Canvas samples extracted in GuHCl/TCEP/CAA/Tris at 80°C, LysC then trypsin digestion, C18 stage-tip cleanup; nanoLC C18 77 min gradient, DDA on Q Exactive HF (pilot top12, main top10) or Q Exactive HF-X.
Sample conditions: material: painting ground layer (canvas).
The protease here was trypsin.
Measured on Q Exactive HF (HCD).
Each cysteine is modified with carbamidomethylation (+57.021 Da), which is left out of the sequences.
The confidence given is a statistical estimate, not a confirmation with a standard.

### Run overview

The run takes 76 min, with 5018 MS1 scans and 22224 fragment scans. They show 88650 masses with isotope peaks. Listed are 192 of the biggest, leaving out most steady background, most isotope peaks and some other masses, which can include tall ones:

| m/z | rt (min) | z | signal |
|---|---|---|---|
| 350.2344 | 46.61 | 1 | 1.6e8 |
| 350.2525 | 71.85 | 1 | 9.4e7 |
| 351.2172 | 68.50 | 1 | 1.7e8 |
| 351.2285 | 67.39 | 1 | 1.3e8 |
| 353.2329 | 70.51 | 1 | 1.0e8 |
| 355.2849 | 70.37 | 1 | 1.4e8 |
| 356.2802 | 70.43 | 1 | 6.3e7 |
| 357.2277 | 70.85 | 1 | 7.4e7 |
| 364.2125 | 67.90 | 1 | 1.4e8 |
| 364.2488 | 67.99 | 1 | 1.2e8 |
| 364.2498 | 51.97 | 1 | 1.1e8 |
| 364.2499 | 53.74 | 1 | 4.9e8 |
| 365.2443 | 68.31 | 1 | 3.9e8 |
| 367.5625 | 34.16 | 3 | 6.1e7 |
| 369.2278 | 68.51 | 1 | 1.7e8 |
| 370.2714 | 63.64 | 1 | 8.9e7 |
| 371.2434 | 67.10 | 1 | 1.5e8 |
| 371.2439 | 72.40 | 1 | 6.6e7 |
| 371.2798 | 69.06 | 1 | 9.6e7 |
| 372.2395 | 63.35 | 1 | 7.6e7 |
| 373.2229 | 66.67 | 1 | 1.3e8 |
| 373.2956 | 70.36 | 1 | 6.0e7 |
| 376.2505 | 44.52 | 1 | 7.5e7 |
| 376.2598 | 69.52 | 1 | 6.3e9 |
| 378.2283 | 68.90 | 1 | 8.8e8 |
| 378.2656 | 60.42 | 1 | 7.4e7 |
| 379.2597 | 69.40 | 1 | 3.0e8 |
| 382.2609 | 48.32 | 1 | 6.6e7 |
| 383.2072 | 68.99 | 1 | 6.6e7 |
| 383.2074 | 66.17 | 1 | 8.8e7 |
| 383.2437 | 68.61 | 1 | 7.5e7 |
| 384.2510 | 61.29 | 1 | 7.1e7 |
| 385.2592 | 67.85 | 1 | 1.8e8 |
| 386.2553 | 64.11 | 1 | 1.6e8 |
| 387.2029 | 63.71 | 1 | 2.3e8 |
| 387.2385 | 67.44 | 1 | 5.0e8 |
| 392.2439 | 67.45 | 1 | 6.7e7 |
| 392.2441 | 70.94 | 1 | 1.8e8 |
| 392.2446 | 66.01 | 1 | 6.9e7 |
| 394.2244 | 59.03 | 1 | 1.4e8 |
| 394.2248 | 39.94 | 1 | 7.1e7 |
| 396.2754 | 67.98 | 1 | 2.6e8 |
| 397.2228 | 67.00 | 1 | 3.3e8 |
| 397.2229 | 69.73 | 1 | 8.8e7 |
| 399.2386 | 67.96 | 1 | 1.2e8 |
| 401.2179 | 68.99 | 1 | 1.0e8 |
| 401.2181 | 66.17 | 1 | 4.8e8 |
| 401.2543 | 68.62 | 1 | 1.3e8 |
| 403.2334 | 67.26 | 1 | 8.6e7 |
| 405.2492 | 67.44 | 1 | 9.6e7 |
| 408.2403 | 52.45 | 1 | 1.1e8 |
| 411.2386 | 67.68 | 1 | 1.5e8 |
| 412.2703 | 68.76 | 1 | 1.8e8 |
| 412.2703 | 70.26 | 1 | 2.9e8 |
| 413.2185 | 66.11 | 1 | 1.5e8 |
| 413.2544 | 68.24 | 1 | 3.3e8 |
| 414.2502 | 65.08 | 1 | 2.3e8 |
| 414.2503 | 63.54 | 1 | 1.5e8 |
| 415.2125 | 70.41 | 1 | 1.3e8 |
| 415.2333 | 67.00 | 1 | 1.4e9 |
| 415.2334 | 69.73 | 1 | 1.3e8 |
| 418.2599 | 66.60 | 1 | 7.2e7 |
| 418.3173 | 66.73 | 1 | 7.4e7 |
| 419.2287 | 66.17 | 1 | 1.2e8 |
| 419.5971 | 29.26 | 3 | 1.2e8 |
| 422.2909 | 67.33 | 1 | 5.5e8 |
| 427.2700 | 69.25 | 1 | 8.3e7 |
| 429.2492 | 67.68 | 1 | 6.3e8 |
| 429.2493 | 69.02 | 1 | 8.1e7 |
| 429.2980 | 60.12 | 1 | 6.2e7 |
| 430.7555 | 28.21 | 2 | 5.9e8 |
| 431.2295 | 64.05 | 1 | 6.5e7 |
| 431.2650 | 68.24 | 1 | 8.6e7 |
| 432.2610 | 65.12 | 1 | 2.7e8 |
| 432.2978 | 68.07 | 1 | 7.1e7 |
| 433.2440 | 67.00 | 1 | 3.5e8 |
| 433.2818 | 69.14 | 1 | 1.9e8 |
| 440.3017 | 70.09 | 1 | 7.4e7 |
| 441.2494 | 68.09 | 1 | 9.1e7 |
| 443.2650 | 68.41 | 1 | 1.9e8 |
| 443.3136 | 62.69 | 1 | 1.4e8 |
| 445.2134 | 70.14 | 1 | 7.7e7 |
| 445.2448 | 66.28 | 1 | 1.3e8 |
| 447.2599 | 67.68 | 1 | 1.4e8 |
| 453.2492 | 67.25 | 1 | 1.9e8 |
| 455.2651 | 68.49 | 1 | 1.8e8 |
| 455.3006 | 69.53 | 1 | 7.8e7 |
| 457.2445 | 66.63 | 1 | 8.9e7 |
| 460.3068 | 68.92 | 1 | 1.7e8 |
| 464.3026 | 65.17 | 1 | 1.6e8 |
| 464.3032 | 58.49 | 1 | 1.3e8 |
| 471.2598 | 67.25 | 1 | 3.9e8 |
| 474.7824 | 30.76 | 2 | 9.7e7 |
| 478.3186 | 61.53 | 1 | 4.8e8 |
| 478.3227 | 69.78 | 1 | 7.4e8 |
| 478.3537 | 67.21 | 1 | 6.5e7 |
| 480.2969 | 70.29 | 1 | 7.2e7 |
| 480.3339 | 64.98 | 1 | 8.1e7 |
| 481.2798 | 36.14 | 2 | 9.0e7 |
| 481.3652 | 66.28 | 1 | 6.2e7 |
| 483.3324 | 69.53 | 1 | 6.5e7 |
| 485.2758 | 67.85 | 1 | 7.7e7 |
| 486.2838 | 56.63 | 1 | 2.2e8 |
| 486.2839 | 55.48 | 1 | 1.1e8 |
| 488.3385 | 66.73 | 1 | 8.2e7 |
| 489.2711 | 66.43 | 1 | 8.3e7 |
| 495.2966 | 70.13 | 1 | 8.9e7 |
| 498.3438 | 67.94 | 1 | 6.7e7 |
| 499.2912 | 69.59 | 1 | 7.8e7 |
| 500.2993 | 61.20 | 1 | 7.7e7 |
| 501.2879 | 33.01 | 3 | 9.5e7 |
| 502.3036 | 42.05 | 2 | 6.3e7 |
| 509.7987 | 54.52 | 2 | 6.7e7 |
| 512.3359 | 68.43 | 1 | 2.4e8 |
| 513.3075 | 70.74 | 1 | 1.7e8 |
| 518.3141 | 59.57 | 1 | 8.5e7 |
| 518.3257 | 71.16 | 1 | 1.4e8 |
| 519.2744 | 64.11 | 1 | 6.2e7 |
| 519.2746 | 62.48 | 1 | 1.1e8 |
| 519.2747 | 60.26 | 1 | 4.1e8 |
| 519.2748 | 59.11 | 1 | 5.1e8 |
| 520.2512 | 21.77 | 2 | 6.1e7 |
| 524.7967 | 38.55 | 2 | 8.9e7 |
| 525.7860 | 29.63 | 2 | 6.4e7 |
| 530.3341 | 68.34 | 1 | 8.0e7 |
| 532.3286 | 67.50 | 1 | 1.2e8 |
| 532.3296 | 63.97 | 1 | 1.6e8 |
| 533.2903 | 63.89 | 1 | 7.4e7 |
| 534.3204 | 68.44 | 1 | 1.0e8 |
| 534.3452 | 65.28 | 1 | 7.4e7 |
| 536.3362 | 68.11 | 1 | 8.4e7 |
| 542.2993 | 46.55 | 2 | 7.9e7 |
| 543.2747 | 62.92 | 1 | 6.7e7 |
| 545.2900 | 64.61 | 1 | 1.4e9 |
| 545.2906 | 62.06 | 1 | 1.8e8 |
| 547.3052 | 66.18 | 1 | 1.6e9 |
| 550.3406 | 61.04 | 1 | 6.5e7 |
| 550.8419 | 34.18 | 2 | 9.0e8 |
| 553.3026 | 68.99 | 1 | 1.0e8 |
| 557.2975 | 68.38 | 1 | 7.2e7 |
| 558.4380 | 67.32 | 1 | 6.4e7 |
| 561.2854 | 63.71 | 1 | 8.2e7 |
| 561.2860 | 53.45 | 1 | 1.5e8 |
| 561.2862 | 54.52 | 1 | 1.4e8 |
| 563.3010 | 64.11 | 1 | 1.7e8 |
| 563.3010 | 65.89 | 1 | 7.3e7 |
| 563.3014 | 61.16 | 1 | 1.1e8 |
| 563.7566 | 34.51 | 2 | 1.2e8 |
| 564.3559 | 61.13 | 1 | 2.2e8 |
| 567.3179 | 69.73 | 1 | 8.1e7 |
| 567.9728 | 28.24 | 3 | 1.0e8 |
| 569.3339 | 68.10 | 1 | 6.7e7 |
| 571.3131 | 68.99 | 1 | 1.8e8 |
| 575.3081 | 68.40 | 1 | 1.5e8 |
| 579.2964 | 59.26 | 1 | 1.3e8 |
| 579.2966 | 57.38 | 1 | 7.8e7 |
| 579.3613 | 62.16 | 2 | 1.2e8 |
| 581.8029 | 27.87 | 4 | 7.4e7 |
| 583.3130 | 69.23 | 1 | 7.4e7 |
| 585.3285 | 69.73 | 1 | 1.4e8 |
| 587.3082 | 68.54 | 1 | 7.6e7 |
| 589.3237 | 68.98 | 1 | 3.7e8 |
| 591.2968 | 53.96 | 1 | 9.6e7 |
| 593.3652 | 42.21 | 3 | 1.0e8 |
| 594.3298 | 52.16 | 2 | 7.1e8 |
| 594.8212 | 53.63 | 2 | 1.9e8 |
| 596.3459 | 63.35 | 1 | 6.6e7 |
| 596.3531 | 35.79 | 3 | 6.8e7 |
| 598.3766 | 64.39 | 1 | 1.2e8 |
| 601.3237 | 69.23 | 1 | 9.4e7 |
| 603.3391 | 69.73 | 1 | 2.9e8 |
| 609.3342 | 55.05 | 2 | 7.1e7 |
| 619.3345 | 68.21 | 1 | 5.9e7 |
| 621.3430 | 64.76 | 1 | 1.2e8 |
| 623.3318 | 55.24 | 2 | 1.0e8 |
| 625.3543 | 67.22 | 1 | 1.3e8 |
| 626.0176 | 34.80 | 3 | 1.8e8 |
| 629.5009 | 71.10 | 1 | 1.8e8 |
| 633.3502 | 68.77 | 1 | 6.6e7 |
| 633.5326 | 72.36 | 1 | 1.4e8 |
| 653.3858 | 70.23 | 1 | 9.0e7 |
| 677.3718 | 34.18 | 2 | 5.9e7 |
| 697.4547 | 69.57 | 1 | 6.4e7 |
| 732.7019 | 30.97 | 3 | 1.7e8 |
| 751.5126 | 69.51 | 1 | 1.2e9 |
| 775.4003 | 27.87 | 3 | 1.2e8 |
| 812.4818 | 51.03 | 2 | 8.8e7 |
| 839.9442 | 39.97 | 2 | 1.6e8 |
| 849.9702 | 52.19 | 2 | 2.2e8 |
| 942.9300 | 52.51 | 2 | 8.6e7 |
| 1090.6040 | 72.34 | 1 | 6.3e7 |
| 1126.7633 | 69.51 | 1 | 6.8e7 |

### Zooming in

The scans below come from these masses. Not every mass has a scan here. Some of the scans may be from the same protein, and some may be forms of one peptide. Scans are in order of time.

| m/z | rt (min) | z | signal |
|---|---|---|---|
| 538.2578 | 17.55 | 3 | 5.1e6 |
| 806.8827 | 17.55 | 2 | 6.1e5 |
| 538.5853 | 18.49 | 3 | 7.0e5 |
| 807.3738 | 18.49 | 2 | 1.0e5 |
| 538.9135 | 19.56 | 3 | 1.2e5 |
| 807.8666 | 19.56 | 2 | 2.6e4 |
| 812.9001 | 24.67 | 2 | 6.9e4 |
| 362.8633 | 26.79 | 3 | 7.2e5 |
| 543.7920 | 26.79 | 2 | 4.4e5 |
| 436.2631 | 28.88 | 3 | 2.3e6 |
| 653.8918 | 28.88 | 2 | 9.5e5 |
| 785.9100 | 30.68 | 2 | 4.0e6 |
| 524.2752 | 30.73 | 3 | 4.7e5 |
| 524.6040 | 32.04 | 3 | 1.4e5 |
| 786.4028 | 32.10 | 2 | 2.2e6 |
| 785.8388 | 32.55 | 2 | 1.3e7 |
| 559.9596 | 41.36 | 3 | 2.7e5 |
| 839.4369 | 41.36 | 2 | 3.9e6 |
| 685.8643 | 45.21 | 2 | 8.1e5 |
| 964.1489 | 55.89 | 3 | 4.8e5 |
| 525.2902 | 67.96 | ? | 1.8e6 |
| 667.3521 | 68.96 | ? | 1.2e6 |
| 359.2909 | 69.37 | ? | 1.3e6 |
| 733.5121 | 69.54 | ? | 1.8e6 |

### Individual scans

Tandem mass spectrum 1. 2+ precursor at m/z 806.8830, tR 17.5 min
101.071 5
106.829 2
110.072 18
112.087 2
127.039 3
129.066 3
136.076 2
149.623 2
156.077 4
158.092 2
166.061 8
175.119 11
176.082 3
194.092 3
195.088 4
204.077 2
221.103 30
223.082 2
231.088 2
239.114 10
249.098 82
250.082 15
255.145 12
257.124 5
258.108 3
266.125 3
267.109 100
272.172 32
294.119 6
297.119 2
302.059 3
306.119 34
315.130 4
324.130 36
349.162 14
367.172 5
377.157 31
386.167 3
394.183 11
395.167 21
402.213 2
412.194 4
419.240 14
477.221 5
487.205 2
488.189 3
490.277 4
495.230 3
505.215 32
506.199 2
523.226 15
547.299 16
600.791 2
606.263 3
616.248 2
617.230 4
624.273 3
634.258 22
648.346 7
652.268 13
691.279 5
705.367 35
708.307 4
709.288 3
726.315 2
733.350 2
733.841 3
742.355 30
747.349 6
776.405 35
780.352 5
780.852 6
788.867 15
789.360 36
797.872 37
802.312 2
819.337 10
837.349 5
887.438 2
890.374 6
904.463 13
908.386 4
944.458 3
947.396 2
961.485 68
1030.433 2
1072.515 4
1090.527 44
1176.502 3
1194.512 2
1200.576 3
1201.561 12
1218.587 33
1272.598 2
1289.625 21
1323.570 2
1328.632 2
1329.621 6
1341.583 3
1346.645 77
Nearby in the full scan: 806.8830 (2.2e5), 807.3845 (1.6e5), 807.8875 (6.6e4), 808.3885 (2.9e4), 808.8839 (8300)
First choice: EHGAQEGQAGTGAFPR (confidence 0.99)
From: Alpha-amylase inhibitor 0.19 (P01085, Triticum aestivum)
Peak identities: 101.071 immonium Q, 110.072 immonium H, 112.087 immonium R-NH3, 129.066 GA internal, 158.092 y1-NH3, 175.119 y1, 195.088 HG internal, 239.114 a2, 249.098 b2-H2O, 255.145 y2-NH3, 257.124 GAQ internal, 258.108 QE internal, 266.125 HGA internal, 267.109 b2, 272.172 y2, 297.119 QEG-H2O internal, 306.119 b3-H2O, 315.130 QEG internal, 324.130 b3, 367.172 a4, 377.157 b4-H2O, 386.167 GAQE internal, 394.183 HGAQ internal, 395.167 b4, 402.213 y3-NH3, 419.240 y3, 490.277 y4, 495.230 a5, 505.215 b5-H2O, 506.199 b5-NH3, 523.226 b5, 547.299 y5, 600.791 y12-H2O^2, 624.273 a6, 634.258 b6-H2O, 648.346 y6, 652.268 b6, 691.279 b7-H2O, 705.367 y7, 709.288 b7, 733.350 y15-H2O^2, 733.841 y15-NH3^2, 742.355 y15^2, 776.405 y8, 797.872 precursor-H2O^2, 819.337 b8-H2O, 837.349 b8, 887.438 y9-NH3, 890.374 b9-H2O, 904.463 y9, 908.386 b9, 944.458 y10-NH3, 947.396 b10-H2O, 961.485 y10, 1072.515 y11-H2O, 1090.527 y11, 1176.502 b13-H2O, 1194.512 b13, 1200.576 y12-H2O, 1201.561 y12-NH3, 1218.587 y12, 1272.598 y13-NH3, 1289.625 y13, 1323.570 b14-H2O, 1328.632 y14-H2O, 1329.621 y14-NH3, 1341.583 b14, 1346.645 y14

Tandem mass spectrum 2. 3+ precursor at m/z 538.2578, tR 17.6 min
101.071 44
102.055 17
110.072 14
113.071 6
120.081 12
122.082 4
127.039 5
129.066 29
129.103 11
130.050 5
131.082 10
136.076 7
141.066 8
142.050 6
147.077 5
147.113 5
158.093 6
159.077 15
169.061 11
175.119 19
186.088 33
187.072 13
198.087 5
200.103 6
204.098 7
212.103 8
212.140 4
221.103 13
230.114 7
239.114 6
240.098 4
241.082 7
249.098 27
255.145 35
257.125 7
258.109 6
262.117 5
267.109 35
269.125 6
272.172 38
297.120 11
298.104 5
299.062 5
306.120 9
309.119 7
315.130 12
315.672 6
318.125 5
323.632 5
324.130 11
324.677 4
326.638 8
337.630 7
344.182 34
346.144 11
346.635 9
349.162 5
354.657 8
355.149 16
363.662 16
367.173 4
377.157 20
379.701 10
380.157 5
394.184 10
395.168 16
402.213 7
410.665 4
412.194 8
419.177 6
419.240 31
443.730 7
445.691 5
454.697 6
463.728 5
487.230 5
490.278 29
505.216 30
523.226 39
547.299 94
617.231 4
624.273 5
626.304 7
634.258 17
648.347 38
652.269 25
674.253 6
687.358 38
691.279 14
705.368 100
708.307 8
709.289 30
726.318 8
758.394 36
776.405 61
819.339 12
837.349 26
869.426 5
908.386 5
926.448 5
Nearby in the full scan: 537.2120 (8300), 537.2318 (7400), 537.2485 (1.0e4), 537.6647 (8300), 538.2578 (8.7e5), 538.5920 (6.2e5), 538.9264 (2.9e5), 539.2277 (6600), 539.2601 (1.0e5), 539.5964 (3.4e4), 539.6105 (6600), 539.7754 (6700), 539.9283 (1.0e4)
The same neutral mass as scan 1, at another charge and at about the same time. The peaks in common include that scan's y1, y2, y3, y4, y5, y6, y7 and y8.
First choice: EHGAQEGQAGTGAFPR (confidence 0.99)
From: Alpha-amylase inhibitor 0.19 (P01085, Triticum aestivum)
Peak identities: 101.071 immonium Q, 102.055 a1, 110.072 immonium H, 120.081 immonium F, 129.066 GA internal, 131.082 GT-CO internal, 141.066 GT-H2O internal, 158.093 y1-NH3, 159.077 GT internal, 169.061 EG-H2O internal, 175.119 y1, 186.088 GQ internal, 187.072 EG internal, 198.087 b4^2, 200.103 AQ internal, 212.103 AGT-H2O internal, 230.114 AGT internal, 239.114 a2, 240.098 QE-H2O internal, 249.098 b2-H2O, 255.145 y2-NH3, 257.125 GAQ internal, 258.109 QE internal, 262.117 b5^2, 267.109 b2, 272.172 y2, 297.120 QEG-H2O internal, 306.120 b3-H2O, 315.130 QEG internal, 315.672 y6-H2O^2, 318.125 b6-NH3^2, 324.130 b3, 324.677 y6^2, 326.638 b6^2, 344.182 y7-H2O^2, 346.144 b7-H2O^2, 346.635 b7-NH3^2, 355.149 b7^2, 367.173 a4, 377.157 b4-H2O, 379.701 y8-H2O^2, 394.184 HGAQ internal, 395.168 b4, 402.213 y3-NH3, 410.665 b8-NH3^2, 419.177 b8^2, 419.240 y3, 443.730 y9-H2O^2, 445.691 b9-H2O^2, 454.697 b9^2, 490.278 y4, 505.216 b5-H2O, 523.226 b5, 547.299 y5, 624.273 a6, 634.258 b6-H2O, 648.347 y6, 652.269 b6, 687.358 y7-H2O, 691.279 b7-H2O, 705.368 y7, 709.289 b7, 758.394 y8-H2O, 776.405 y8, 819.339 b8-H2O, 837.349 b8, 908.386 b9

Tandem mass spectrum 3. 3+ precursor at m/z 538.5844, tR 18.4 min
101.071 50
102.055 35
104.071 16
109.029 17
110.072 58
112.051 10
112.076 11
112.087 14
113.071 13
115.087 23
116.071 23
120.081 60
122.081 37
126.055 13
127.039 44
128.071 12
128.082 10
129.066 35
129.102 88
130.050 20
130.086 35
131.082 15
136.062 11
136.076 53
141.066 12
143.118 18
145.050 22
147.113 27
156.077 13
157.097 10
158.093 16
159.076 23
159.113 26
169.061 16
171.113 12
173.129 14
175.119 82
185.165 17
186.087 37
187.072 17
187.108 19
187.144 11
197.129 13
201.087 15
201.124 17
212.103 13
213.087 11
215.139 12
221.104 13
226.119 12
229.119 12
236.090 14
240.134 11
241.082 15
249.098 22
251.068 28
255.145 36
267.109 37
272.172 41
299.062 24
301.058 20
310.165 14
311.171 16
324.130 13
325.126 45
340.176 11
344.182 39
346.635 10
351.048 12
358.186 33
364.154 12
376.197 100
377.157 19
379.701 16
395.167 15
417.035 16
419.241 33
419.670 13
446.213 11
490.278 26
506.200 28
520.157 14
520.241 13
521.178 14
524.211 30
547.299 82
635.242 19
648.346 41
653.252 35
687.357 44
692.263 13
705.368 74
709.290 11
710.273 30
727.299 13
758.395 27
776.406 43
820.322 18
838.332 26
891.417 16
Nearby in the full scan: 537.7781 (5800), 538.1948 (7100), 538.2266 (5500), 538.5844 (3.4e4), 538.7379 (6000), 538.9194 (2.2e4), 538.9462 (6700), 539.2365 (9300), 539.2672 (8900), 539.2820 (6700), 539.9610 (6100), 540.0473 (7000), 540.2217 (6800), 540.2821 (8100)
Against scan 2, the neutral mass is about 0.98 Da heavier. Shared peaks include that scan's y1, y2, y3, y4, y5, y6, y7 and y8. Shifted by that mass, divided by the ion's charge: that scan's b5 to 524.211, b6 to 653.252, b7 to 710.273, b8 to 838.332, b8^2 to 419.670.
First choice: EHGAQ(deam)EGQAGTGAFPR (confidence 0.99)
From: Alpha-amylase inhibitor 0.19 (P01085, Triticum aestivum)
Peak identities: 101.071 immonium Q, 102.055 a1, 110.072 immonium H, 112.087 immonium R-NH3, 120.081 immonium F, 129.066 GA internal, 131.082 GT-CO internal, 141.066 GT-H2O internal, 158.093 y1-NH3, 159.076 GT internal, 169.061 EG-H2O internal, 175.119 y1, 186.087 GQ internal, 187.072 EG internal, 201.087 AQ(deam) internal, 249.098 b2-H2O, 255.145 y2-NH3, 267.109 b2, 272.172 y2, 324.130 b3, 344.182 y7-H2O^2, 346.635 b7-H2O^2, 377.157 b4-H2O, 379.701 y8-H2O^2, 395.167 b4, 419.241 y3, 419.670 b8^2, 490.278 y4, 506.200 b5-H2O, 524.211 b5, 547.299 y5, 635.242 b6-H2O, 648.346 y6, 653.252 b6, 687.357 y7-H2O, 692.263 b7-H2O, 705.368 y7, 710.273 b7, 758.395 y8-H2O, 776.406 y8, 820.322 b8-H2O, 838.332 b8

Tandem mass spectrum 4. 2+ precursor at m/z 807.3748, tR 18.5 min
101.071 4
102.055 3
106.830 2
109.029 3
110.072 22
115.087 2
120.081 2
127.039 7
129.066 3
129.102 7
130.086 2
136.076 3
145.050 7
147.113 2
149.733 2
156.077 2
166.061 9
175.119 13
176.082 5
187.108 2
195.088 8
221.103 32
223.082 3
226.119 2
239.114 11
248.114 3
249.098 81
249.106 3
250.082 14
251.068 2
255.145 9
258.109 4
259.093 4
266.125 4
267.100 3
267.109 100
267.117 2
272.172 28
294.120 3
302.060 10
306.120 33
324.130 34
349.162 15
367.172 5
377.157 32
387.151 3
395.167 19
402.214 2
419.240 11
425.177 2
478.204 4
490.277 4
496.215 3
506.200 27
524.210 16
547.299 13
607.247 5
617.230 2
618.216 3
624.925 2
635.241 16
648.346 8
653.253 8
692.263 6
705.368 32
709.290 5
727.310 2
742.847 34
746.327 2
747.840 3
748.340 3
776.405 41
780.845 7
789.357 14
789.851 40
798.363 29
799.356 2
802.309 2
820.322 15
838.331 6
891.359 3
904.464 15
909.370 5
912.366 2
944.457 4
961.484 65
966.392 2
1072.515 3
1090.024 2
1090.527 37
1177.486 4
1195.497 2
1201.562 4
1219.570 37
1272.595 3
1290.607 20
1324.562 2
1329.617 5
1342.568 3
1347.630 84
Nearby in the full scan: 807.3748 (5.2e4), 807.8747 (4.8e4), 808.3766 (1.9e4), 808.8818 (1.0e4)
Same neutral mass as scan 3, in a different charge state and at about the same time. Shared peaks include scan 3's y1, y2, y3, y4, y5, y6, y7 and y8.
First choice: EHGAQ(deam)EGQAGTGAFPR (confidence 0.99)
From: Alpha-amylase inhibitor 0.19 (P01085, Triticum aestivum)
Peak identities: 101.071 immonium Q, 102.055 a1, 110.072 immonium H, 120.081 immonium F, 129.066 GA internal, 175.119 y1, 195.088 HG internal, 239.114 a2, 249.098 b2-H2O, 255.145 y2-NH3, 258.109 GAQ(deam) internal, 259.093 Q(deam)E internal, 266.125 HGA internal, 267.109 b2, 272.172 y2, 306.120 b3-H2O, 324.130 b3, 367.172 a4, 377.157 b4-H2O, 387.151 GAQ(deam)E internal, 395.167 b4, 402.214 y3-NH3, 419.240 y3, 490.277 y4, 496.215 a5, 506.200 b5-H2O, 524.210 b5, 547.299 y5, 635.241 b6-H2O, 648.346 y6, 653.253 b6, 692.263 b7-H2O, 705.368 y7, 742.847 y15^2, 776.405 y8, 798.363 precursor-H2O^2, 820.322 b8-H2O, 838.331 b8, 891.359 b9-H2O, 904.464 y9, 909.370 b9, 944.457 y10-NH3, 961.484 y10, 966.392 b10, 1072.515 y11-H2O, 1090.527 y11, 1177.486 b13-H2O, 1195.497 b13, 1201.562 y12-H2O, 1219.570 y12, 1272.595 y13-H2O, 1290.607 y13, 1324.562 b14-H2O, 1329.617 y14-H2O, 1342.568 b14, 1347.630 y14

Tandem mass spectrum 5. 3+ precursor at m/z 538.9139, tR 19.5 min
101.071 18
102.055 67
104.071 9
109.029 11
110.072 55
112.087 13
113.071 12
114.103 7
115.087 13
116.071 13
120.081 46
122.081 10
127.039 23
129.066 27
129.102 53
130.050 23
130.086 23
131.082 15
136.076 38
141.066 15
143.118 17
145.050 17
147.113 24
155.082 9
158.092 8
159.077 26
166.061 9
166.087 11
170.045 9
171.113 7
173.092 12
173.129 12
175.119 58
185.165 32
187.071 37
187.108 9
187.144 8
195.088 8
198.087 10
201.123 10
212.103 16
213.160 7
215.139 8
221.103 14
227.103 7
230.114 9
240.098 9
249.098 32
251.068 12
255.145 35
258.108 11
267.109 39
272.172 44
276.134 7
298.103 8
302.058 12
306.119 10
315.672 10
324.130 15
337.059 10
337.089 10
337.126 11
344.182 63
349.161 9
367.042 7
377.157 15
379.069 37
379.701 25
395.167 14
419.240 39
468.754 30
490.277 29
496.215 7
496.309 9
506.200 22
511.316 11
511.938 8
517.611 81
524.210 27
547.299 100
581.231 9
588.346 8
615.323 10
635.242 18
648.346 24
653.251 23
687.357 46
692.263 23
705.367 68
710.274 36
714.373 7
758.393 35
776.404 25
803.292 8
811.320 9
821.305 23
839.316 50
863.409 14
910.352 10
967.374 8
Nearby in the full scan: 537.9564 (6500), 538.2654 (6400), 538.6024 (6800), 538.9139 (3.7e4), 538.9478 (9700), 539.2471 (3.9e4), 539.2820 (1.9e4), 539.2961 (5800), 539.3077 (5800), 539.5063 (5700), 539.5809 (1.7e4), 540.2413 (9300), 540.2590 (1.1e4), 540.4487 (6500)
Relative to scan 4, this peptide measures about 0.98 Da heavier. Shared peaks include scan 4's y1, y2, y3, y4, y5, y6, y7 and y8. Moved by the same mass: that scan's b8 to 839.316, b9 to 910.352, b10 to 967.374.
First choice: EHGAQ(deam)EGQ(deam)AGTGAFPR (confidence 0.99)
From: Alpha-amylase inhibitor 0.19 (P01085, Triticum aestivum)
Peak identities: 101.071 GA-CO internal, 102.055 a1, 110.072 immonium H, 112.087 immonium R-NH3, 120.081 immonium F, 129.066 GA internal, 131.082 GT-CO internal, 141.066 GT-H2O internal, 158.092 y1-NH3, 159.077 GT internal, 175.119 y1, 187.071 EG internal, 195.088 HG internal, 198.087 b4^2, 212.103 AGT-H2O internal, 230.114 AGT internal, 249.098 b2-H2O, 255.145 y2-NH3, 258.108 GAQ(deam) internal, 267.109 b2, 272.172 y2, 276.134 GAF internal, 306.119 b3-H2O, 315.672 y6-H2O^2, 324.130 b3, 344.182 y7-H2O^2, 377.157 b4-H2O, 379.701 y8-H2O^2, 395.167 b4, 419.240 y3, 490.277 y4, 496.215 a5, 506.200 b5-H2O, 524.210 b5, 547.299 y5, 635.242 b6-H2O, 648.346 y6, 653.251 b6, 687.357 y7-H2O, 692.263 b7-H2O, 705.367 y7, 710.274 b7, 758.393 y8-H2O, 776.404 y8, 811.320 a8, 821.305 b8-H2O, 839.316 b8, 910.352 b9, 967.374 b10

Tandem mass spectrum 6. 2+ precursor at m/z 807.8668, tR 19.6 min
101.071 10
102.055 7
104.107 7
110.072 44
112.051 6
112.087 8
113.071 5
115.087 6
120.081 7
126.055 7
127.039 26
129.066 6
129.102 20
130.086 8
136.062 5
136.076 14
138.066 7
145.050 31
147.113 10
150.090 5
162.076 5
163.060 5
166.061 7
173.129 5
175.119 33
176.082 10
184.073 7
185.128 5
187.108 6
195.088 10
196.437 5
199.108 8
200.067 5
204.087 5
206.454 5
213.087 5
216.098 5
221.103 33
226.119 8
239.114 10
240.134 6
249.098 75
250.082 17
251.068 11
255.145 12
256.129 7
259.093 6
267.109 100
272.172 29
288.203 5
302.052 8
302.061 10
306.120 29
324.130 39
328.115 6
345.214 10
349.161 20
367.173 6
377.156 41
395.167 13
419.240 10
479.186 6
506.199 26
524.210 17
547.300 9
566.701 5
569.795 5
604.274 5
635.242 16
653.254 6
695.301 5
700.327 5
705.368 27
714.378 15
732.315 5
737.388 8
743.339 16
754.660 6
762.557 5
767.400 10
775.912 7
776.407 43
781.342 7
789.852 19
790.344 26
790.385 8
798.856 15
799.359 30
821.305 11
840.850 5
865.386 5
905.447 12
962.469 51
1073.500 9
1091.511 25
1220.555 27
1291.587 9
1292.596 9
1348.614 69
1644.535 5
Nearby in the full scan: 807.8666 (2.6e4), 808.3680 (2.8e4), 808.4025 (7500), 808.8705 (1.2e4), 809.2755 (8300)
Same neutral mass as scan 5, in a different charge state and at about the same time. The peaks in common include that scan's b5, b6, y1, y2, y3, y5, y7 and y8.
First choice: EHGAQ(deam)EGQ(deam)AGTGAFPR (confidence 0.99)
From: Alpha-amylase inhibitor 0.19 (P01085, Triticum aestivum)
Peak identities: 101.071 GA-CO internal, 102.055 a1, 110.072 immonium H, 112.087 immonium R-NH3, 120.081 immonium F, 129.066 GA internal, 175.119 y1, 195.088 HG internal, 216.098 GTG internal, 239.114 a2, 249.098 b2-H2O, 255.145 y2-NH3, 259.093 Q(deam)E internal, 267.109 b2, 272.172 y2, 306.120 b3-H2O, 324.130 b3, 367.173 a4, 377.156 b4-H2O, 395.167 b4, 419.240 y3, 506.199 b5-H2O, 524.210 b5, 547.300 y5, 635.242 b6-H2O, 653.254 b6, 705.368 y7, 743.339 y15^2, 776.407 y8, 798.856 precursor-H2O^2, 821.305 b8-H2O, 905.447 y9, 962.469 y10, 1073.500 y11-H2O, 1091.511 y11, 1220.555 y12, 1291.587 y13, 1292.596 y13 isotope, 1348.614 y14

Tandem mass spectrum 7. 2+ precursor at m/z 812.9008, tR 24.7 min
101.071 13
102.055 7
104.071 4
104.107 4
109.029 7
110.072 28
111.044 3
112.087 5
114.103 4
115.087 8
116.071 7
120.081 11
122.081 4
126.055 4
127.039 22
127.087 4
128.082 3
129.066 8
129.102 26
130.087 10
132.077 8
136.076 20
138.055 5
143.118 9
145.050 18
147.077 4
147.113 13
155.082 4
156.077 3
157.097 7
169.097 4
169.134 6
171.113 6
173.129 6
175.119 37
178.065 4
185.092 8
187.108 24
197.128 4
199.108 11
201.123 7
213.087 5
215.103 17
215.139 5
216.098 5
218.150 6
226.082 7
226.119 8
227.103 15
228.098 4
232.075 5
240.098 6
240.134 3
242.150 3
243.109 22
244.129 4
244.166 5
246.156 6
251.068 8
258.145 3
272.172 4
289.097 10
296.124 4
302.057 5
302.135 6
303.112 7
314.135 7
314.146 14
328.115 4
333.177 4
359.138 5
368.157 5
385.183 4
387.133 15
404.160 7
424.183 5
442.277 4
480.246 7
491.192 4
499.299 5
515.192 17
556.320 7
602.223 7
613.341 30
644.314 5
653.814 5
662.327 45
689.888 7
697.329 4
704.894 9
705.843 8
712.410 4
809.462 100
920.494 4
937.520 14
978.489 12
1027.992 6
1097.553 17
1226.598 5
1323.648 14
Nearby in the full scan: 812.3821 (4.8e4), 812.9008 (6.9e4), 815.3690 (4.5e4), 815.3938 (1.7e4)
First choice: DVSPECQPVGGGPVAR (confidence 0.99)
From: High molecular weight glutenin subunit (GluA1, Q19AE4, Triticum aestivum)
Peak identities: 101.071 immonium Q, 102.055 immonium E, 112.087 immonium R-NH3, 175.119 y1, 187.108 a2, 215.103 b2, 246.156 y2, 296.124 SPE-H2O internal, 302.135 b3, 314.135 SPE internal, 387.133 PEC internal, 442.277 y4, 499.299 y5, 515.192 PECQ internal, 556.320 y6, 613.341 y7, 653.814 y13-NH3^2, 662.327 y13^2, 697.329 y14-NH3^2, 705.843 y14^2, 712.410 y8, 809.462 y9, 920.494 y10-NH3, 937.520 y10, 1097.553 y11, 1226.598 y12, 1323.648 y13

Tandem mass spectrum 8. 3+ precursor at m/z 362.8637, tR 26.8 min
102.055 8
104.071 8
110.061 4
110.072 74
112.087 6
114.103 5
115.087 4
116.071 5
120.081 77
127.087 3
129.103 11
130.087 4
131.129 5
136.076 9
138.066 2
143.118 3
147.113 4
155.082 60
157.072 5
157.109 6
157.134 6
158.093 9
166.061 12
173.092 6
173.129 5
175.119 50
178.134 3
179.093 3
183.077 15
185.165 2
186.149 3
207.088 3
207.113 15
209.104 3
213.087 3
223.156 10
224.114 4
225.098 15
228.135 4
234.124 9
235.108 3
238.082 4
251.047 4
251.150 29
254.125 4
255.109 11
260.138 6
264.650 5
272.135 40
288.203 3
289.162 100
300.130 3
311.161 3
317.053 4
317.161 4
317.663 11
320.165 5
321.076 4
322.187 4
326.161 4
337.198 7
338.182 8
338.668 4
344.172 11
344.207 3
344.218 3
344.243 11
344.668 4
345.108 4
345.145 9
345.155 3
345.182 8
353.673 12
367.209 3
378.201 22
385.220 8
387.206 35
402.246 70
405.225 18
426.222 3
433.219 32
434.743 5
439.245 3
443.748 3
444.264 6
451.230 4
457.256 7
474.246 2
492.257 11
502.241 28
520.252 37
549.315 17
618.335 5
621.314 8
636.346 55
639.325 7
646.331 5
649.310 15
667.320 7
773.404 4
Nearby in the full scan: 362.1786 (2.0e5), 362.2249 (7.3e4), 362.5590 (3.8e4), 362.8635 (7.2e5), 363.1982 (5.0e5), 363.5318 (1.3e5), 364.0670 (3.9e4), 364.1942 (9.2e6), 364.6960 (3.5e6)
First choice: EALHSFLNR (confidence 0.99)
From: Lysophospholipase 1 (PLB1, P39105, Saccharomyces cerevisiae)
Peak identities: 102.055 a1, 110.072 immonium H, 112.087 immonium R-NH3, 120.081 immonium F, 157.109 y1-H2O, 158.093 y1-NH3, 173.092 a2, 175.119 y1, 183.077 b2-H2O, 207.088 HS-H2O internal, 207.113 SF-CO internal, 223.156 LH-CO internal, 225.098 HS internal, 228.135 LN internal, 235.108 SF internal, 251.150 LH internal, 272.135 y2-NH3, 289.162 y2, 322.187 ALH internal, 338.182 LHS internal, 378.201 y6-H2O^2, 385.220 y3-NH3, 387.206 y6^2, 402.246 y3, 433.219 b4-H2O, 434.743 y7-H2O^2, 443.748 y7^2, 451.230 b4, 520.252 b5-H2O, 549.315 y4, 618.335 y5-H2O, 636.346 y5, 667.320 b6-H2O, 773.404 y6

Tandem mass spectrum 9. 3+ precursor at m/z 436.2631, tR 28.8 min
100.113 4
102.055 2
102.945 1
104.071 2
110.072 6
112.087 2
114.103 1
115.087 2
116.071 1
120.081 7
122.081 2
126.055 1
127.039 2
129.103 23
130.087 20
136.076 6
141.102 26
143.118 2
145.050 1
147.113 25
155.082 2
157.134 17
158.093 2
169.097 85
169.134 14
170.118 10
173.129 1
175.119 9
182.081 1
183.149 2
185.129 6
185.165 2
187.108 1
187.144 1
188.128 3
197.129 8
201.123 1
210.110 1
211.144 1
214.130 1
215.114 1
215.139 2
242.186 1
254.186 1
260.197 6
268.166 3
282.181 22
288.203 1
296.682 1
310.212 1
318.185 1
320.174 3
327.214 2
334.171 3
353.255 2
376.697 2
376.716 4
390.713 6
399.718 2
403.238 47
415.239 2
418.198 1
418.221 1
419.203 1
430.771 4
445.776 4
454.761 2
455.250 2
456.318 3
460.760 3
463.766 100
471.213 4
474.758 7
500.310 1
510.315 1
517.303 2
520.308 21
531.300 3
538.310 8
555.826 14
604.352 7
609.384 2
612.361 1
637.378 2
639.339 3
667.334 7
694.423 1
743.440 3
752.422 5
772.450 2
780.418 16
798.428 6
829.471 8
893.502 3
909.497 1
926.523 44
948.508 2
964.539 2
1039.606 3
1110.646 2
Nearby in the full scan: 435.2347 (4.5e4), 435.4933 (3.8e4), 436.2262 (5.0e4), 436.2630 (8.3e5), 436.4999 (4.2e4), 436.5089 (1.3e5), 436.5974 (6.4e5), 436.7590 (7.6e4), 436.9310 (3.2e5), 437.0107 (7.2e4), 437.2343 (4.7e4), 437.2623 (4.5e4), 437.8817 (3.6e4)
First choice: VPALPGCRPVLK (confidence 0.99)
From: a variant or close relative of Alpha-amylase inhibitor 0.19 (P01085, Triticum aestivum)
Peak identities: 112.087 immonium R-NH3, 129.103 y1-H2O, 130.087 y1-NH3, 141.102 PA-CO internal, 147.113 y1, 155.082 PG internal, 157.134 AL-CO internal, 169.097 PA internal, 169.134 a2, 183.149 LP-CO internal, 185.129 AL internal, 197.129 b2, 211.144 LP internal, 242.186 y2-H2O, 260.197 y2, 268.166 b3, 282.181 PAL internal, 310.212 PVL internal, 403.238 y11^3, 415.239 y7^2, 455.250 y8-NH3^2, 456.318 y4, 463.766 y8^2, 471.213 PGCR internal, 474.758 b9^2, 520.308 y9^2, 555.826 y10^2, 604.352 y11^2, 667.334 PGCRPV internal, 772.450 y6, 829.471 y7, 909.497 y8-NH3, 926.523 y8, 948.508 b9, 1039.606 y9, 1110.646 y10

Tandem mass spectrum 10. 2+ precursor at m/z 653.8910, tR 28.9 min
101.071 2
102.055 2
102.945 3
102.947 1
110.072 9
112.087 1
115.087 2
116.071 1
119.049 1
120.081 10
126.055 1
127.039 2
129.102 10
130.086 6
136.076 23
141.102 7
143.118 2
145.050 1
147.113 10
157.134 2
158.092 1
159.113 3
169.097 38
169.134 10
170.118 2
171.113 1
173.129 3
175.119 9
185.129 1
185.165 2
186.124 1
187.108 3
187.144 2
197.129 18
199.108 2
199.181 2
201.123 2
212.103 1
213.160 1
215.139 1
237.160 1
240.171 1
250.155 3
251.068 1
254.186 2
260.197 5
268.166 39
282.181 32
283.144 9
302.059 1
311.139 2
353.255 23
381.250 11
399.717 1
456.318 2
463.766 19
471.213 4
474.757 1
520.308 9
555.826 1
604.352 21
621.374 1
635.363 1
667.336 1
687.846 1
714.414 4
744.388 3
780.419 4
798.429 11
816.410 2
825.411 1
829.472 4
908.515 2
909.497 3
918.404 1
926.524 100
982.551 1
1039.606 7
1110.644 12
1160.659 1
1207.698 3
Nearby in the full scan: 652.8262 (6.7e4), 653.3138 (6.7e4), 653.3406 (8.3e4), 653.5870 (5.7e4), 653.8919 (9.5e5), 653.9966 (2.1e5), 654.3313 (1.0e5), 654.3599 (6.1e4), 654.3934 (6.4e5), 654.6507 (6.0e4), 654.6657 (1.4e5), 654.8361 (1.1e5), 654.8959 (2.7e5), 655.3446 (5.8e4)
The same neutral mass as scan 9, at another charge and at about the same time. The peaks in common include scan 9's y7, y8, y8^2, y9, y9^2, y10, y10^2 and y11^2.
First choice: VPALPGCRPVLK (confidence 0.99)
From: a variant or close relative of Alpha-amylase inhibitor 0.19 (P01085, Triticum aestivum)
Peak identities: 112.087 immonium R-NH3, 129.102 y1-H2O, 130.086 y1-NH3, 141.102 PA-CO internal, 147.113 y1, 157.134 AL-CO internal, 169.097 PA internal, 169.134 a2, 185.129 AL internal, 185.165 VL-CO internal, 197.129 b2, 213.160 VL internal, 240.171 a3, 250.155 b3-H2O, 260.197 y2, 268.166 b3, 282.181 PAL internal, 353.255 a4, 381.250 b4, 456.318 y4, 463.766 y8^2, 471.213 PGCR internal, 474.757 b9^2, 520.308 y9^2, 555.826 y10^2, 604.352 y11^2, 667.336 PGCRPV internal, 829.472 y7, 909.497 y8-NH3, 926.524 y8, 1039.606 y9, 1110.644 y10, 1160.659 b11, 1207.698 y11

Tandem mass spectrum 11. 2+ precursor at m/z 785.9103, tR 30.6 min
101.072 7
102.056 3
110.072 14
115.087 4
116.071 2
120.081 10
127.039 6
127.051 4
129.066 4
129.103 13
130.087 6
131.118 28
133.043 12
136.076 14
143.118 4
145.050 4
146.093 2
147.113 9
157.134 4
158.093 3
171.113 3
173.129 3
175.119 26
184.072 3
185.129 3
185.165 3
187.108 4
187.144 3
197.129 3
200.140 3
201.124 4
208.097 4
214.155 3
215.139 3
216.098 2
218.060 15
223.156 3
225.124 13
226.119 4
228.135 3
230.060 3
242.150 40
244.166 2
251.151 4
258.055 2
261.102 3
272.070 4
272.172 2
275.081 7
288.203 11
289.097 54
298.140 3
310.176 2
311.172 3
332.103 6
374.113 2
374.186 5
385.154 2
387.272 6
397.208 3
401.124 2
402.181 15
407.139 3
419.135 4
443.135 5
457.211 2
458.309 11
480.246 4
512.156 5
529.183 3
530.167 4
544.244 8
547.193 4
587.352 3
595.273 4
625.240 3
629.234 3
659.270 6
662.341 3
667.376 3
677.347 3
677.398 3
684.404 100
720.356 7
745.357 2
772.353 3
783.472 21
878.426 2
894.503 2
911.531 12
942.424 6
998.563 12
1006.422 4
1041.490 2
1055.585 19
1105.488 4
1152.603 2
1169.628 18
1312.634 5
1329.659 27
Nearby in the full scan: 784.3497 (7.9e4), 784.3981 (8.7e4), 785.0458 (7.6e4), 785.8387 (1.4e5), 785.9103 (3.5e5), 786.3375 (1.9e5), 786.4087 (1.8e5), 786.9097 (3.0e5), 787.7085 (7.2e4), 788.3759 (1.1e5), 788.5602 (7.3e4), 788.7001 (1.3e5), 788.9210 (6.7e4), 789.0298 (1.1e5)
First choice: LQCNGSQVPEAVLR (confidence 0.99)
From: Alpha-amylase inhibitor 0.19 (P01085, Triticum aestivum) (or a close relative)
Peak identities: 101.072 immonium Q, 102.056 immonium E, 133.043 immonium C(cam), 143.118 AV-CO internal, 158.093 y1-NH3, 171.113 AV internal, 175.119 y1, 197.129 VP internal, 200.140 QV-CO internal, 214.155 a2, 216.098 SQ internal, 225.124 b2-NH3, 228.135 QV internal, 242.150 b2, 261.102 QC-CO internal, 275.081 CN internal, 288.203 y2, 289.097 QC internal, 298.140 PEA internal, 332.103 CNG internal, 374.186 a3, 385.154 b3-NH3, 387.272 y3, 397.208 VPEA internal, 402.181 b3, 419.135 CNGS internal, 458.309 y4, 587.352 y5, 667.376 y6-NH3, 684.404 y6, 720.356 y13-H2O^2, 783.472 y7, 894.503 y8-NH3, 911.531 y8, 998.563 y9, 1055.585 y10, 1152.603 y11-NH3, 1169.628 y11, 1312.634 y12-NH3, 1329.659 y12

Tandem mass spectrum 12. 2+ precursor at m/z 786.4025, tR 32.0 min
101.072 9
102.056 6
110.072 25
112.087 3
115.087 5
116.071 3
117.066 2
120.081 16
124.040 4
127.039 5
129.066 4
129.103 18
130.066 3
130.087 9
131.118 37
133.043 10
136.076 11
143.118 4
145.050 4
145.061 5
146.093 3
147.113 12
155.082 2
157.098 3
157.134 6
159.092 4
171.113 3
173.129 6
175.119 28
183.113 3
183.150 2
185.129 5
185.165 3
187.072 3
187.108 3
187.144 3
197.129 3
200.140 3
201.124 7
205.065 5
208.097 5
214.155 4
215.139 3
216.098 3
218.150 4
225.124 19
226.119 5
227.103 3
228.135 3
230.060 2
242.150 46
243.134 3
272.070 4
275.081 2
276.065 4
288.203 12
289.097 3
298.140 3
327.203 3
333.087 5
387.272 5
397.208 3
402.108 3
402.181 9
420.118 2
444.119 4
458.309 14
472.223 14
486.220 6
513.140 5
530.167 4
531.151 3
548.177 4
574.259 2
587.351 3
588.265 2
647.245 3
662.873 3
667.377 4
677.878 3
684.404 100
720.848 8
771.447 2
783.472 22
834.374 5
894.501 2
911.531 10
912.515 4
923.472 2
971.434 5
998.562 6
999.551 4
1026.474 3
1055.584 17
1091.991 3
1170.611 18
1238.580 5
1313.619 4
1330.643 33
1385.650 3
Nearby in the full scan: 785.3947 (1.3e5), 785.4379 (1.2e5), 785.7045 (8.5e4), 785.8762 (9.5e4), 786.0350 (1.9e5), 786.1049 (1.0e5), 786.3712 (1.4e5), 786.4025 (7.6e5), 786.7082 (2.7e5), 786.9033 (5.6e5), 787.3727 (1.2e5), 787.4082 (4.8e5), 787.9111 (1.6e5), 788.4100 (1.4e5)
Against scan 11, this peptide measures about 0.98 Da heavier. The peaks in common include scan 11's y3, y4, y5, y6, y7, y8, y9 and y10. Shifted by that mass: scan 11's y11 to 1170.611, y12 to 1330.643.
First choice: LQCN(deam)GSQVPEAVLR (confidence 0.99)
From: Alpha-amylase inhibitor 0.19 (P01085, Triticum aestivum) (or a close relative)
Peak identities: 101.072 immonium Q, 102.056 immonium E, 112.087 immonium R-NH3, 117.066 GS-CO internal, 133.043 immonium C(cam), 143.118 AV-CO internal, 145.061 GS internal, 171.113 AV internal, 175.119 y1, 197.129 VP internal, 200.140 QV-CO internal, 214.155 a2, 216.098 SQ internal, 225.124 b2-NH3, 227.103 PE internal, 228.135 QV internal, 242.150 b2, 276.065 CN(deam) internal, 288.203 y2, 289.097 QC internal, 298.140 PEA internal, 333.087 CN(deam)G internal, 387.272 y3, 397.208 VPEA internal, 402.181 b3, 420.118 CN(deam)GS internal, 458.309 y4, 587.351 y5, 667.377 y6-NH3, 684.404 y6, 720.848 y13-H2O^2, 783.472 y7, 894.501 y8-NH3, 911.531 y8, 998.562 y9, 1055.584 y10, 1170.611 y11, 1313.619 y12-NH3, 1330.643 y12

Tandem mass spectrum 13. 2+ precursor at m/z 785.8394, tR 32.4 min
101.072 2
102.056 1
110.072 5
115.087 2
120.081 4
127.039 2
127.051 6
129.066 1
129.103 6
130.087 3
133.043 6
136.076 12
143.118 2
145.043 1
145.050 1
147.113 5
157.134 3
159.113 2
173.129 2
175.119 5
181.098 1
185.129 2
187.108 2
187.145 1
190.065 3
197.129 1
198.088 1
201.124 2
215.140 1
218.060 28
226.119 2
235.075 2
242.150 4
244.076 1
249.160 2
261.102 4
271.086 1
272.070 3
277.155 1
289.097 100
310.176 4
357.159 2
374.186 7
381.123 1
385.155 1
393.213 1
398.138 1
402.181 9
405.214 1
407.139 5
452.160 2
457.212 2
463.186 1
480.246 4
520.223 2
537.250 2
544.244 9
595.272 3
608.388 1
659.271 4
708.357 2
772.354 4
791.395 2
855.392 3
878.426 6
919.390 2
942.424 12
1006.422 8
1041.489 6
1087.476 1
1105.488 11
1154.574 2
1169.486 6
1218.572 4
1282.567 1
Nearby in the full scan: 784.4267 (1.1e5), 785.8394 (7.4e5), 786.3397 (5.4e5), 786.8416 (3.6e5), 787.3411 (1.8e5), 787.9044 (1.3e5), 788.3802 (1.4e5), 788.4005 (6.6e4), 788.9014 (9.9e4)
First choice: CGALYSM(ox)LDSM(ox)YK (confidence 0.99)
From: Alpha-amylase inhibitor 0.19 (P01085, Triticum aestivum)
Peak identities: 101.072 GA-CO internal, 129.066 GA internal, 129.103 y1-H2O, 130.087 y1-NH3, 133.043 a1, 136.076 immonium Y, 147.113 y1, 157.134 AL-CO internal, 185.129 AL internal, 190.065 a2, 218.060 b2, 235.075 SM(ox) internal, 242.150 GAL internal, 249.160 LY-CO internal, 261.102 a3, 271.086 b3-H2O, 277.155 LY internal, 289.097 b3, 310.176 y2, 374.186 a4, 393.213 y3-CH4SO, 398.138 YSM(ox) internal, 402.181 b4, 405.214 GALY internal, 457.212 y3, 463.186 SM(ox)LD internal, 480.246 y4-CH4SO, 544.244 y4, 595.272 y5-CH4SO, 659.271 y5, 708.357 y6-CH4SO, 772.354 y6, 855.392 y7-CH4SO, 919.390 y7, 942.424 y8-CH4SO, 1006.422 y8, 1105.488 y9-CH4SO, 1169.486 y9, 1218.572 y10-CH4SO, 1282.567 y10

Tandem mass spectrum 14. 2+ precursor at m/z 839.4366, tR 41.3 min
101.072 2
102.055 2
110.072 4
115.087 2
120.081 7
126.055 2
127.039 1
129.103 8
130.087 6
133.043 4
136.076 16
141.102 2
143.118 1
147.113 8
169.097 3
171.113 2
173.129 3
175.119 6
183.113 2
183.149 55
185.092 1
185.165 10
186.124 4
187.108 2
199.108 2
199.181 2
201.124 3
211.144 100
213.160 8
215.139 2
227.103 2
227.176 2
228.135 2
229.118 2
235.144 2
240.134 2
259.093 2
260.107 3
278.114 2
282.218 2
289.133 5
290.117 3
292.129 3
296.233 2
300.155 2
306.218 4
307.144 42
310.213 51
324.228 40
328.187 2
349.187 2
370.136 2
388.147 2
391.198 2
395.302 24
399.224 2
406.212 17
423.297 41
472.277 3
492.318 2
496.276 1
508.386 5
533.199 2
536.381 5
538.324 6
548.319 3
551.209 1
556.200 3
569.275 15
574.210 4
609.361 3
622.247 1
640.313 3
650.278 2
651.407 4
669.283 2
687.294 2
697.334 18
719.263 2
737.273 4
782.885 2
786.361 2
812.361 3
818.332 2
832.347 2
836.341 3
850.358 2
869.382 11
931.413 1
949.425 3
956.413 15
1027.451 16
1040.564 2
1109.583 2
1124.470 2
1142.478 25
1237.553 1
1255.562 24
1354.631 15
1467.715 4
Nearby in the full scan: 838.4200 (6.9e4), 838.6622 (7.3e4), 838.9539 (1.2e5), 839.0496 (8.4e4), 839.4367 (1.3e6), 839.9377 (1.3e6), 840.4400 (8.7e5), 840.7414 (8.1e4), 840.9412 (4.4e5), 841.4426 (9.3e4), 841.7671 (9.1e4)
First choice: LPIVIDASGDGAYVCK (confidence 0.99)
From: a variant or close relative of Alpha-amylase inhibitor 0.19 (P01085, Triticum aestivum)
Peak identities: 129.103 y1-H2O, 130.087 y1-NH3, 133.043 immonium C(cam), 136.076 immonium Y, 147.113 y1, 183.149 a2, 185.165 IV-CO internal, 201.124 ID-CO internal, 211.144 b2, 213.160 IV internal, 229.118 ID internal, 260.107 VC internal, 289.133 y2-H2O, 290.117 y2-NH3, 292.129 GAY internal, 296.233 a3, 300.155 IDA internal, 306.218 b3-H2O, 307.144 y2, 310.213 PIV internal, 324.228 b3, 328.187 VID internal, 391.198 GAYV internal, 395.302 a4, 399.224 VIDA internal, 406.212 y3, 423.297 b4, 508.386 a5, 536.381 b5, 538.324 PIVID internal, 569.275 y4, 609.361 PIVIDA internal, 640.313 y5, 651.407 b6, 697.334 y6, 782.885 y15^2, 812.361 y7, 869.382 y8, 956.413 y9, 1027.451 y10, 1109.583 b12, 1124.470 y11-H2O, 1142.478 y11, 1237.553 y12-H2O, 1255.562 y12, 1354.631 y13, 1467.715 y14

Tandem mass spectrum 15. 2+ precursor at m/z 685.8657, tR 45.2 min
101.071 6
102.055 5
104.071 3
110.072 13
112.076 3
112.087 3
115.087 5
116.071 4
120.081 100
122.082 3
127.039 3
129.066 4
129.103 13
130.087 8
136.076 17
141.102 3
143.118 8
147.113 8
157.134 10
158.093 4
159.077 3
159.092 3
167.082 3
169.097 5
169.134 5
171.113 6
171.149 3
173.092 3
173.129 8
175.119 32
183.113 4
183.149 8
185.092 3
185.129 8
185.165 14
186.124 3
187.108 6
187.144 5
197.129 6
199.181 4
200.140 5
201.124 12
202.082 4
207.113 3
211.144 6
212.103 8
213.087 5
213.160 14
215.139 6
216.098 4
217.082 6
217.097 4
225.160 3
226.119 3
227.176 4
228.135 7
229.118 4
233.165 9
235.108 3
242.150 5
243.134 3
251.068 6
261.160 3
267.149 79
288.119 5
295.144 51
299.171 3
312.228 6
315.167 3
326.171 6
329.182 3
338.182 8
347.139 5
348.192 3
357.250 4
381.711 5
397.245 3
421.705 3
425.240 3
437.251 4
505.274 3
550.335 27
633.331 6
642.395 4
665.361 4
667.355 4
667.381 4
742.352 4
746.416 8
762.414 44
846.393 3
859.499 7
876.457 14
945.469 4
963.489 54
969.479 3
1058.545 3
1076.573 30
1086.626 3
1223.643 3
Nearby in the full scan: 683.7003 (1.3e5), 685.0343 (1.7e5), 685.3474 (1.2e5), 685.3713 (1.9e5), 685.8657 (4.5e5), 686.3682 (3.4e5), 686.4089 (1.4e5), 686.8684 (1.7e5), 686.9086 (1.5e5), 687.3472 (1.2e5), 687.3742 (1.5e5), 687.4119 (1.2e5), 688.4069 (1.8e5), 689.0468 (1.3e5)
First choice: FFISNPDLVYR (confidence 0.99)
From: NADPH dehydrogenase 3 (OYE3, P41816, Saccharomyces cerevisiae)
Peak identities: 112.087 immonium R-NH3, 120.081 immonium F, 136.076 immonium Y, 158.093 y1-NH3, 173.129 IS-CO internal, 175.119 y1, 183.113 IS-H2O internal, 185.092 PD-CO internal, 185.165 LV-CO internal, 201.124 IS internal, 202.082 SN internal, 212.103 NP internal, 213.087 PD internal, 213.160 LV internal, 229.118 DL internal, 233.165 FI-CO internal, 261.160 FI internal, 267.149 a2, 295.144 b2, 315.167 ISN internal, 326.171 PDL internal, 338.182 y2, 348.192 FIS internal, 381.711 y6^2, 425.240 PDLV internal, 437.251 y3, 550.335 y4, 665.361 y5, 762.414 y6, 876.457 y7, 963.489 y8, 1076.573 y9, 1223.643 y10

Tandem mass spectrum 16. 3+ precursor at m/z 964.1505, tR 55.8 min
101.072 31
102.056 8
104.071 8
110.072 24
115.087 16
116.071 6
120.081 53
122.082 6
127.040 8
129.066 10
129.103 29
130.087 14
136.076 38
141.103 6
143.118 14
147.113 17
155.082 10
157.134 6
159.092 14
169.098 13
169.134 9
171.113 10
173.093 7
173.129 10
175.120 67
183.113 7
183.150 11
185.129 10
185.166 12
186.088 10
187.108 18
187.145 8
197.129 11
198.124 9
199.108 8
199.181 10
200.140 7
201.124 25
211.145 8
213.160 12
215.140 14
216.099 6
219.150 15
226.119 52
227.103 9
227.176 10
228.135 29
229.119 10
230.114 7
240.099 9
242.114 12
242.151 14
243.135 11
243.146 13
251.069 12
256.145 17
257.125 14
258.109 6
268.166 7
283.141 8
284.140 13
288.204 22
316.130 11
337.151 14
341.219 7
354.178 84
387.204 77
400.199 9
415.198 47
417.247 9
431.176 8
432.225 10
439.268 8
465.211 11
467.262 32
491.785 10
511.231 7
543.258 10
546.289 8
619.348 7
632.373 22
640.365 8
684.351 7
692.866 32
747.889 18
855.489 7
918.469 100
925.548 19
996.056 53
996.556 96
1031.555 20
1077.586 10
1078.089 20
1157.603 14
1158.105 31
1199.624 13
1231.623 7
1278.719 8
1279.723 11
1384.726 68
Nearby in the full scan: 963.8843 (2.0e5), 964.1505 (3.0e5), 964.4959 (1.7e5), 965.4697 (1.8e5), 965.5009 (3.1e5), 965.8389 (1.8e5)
First choice: SGPWM(ox)CYPGQAFQVPALPACRPLLR at M+2 (confidence 0.75); SGP(ox)WMCYPGQAFQVPALPACRPLLR at M+2 (confidence 0.10)
Too few site-determining ions to place the modification firmly.
From: Alpha-amylase inhibitor 0.19 (P01085, Triticum aestivum)
Peak identities (best match): 101.072 immonium Q, 120.081 immonium F, 136.076 immonium Y, 159.092 immonium W, 175.120 y1, 242.114 b3, 288.204 y2, 491.785 y8^2, 511.231 b5-CH4SO, 632.373 y11^2, 996.056 y18^2, 996.556 y18^2 isotope, 1077.586 y19^2, 1078.089 y19^2 isotope, 1157.603 y20^2, 1158.105 y20^2 isotope

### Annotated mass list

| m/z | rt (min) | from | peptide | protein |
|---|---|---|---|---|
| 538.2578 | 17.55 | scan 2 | EHGAQEGQAGTGAFPR | Alpha-amylase inhibitor 0.19 (P01085) |
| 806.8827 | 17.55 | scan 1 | EHGAQEGQAGTGAFPR | Alpha-amylase inhibitor 0.19 (P01085) |
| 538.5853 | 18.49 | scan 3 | EHGAQ(deam)EGQAGTGAFPR | Alpha-amylase inhibitor 0.19 (P01085) |
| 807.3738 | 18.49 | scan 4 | EHGAQ(deam)EGQAGTGAFPR | Alpha-amylase inhibitor 0.19 (P01085) |
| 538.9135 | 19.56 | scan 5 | EHGAQ(deam)EGQ(deam)AGTGAFPR | Alpha-amylase inhibitor 0.19 (P01085) |
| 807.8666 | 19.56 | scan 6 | EHGAQ(deam)EGQ(deam)AGTGAFPR | Alpha-amylase inhibitor 0.19 (P01085) |
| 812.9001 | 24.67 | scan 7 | DVSPECQPVGGGPVAR | GluA1 |
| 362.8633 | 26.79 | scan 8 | EALHSFLNR | PLB1 |
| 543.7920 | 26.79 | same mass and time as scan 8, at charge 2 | EALHSFLNR | PLB1 |
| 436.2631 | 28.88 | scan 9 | VPALPGCRPVLK | a variant or close relative of Alpha-amylase inhibitor 0.19 (P01085) |
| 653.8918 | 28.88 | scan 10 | VPALPGCRPVLK | a variant or close relative of Alpha-amylase inhibitor 0.19 (P01085) |
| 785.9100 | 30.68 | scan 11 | LQCNGSQVPEAVLR | Alpha-amylase inhibitor 0.19 (P01085) (or a close relative) |
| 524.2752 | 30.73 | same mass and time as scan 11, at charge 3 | LQCNGSQVPEAVLR | Alpha-amylase inhibitor 0.19 (P01085) (or a close relative) |
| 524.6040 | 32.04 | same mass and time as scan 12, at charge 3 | LQCN(deam)GSQVPEAVLR | Alpha-amylase inhibitor 0.19 (P01085) (or a close relative) |
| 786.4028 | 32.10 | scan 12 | LQCN(deam)GSQVPEAVLR | Alpha-amylase inhibitor 0.19 (P01085) (or a close relative) |
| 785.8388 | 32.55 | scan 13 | CGALYSM(ox)LDSM(ox)YK | Alpha-amylase inhibitor 0.19 (P01085) |
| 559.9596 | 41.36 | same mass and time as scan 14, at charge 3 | LPIVIDASGDGAYVCK | a variant or close relative of Alpha-amylase inhibitor 0.19 (P01085) |
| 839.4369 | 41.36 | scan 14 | LPIVIDASGDGAYVCK | a variant or close relative of Alpha-amylase inhibitor 0.19 (P01085) |
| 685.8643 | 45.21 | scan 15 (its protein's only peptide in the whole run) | FFISNPDLVYR | OYE3 (rests on one peptide) |
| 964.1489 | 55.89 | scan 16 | SGPWM(ox)CYPGQAFQVPALPACRPLLR at M+2 (site uncertain) | Alpha-amylase inhibitor 0.19 (P01085) |
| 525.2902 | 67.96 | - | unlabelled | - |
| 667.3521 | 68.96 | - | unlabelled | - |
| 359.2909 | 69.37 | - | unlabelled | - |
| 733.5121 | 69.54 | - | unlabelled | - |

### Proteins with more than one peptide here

- Scans 1, 2, 3, 4, 5, 6, 9, 10, 11, 12, 13, 14 and 16: 6 peptides of Alpha-amylase inhibitor 0.19 (P01085, Triticum aestivum) or of its close relatives.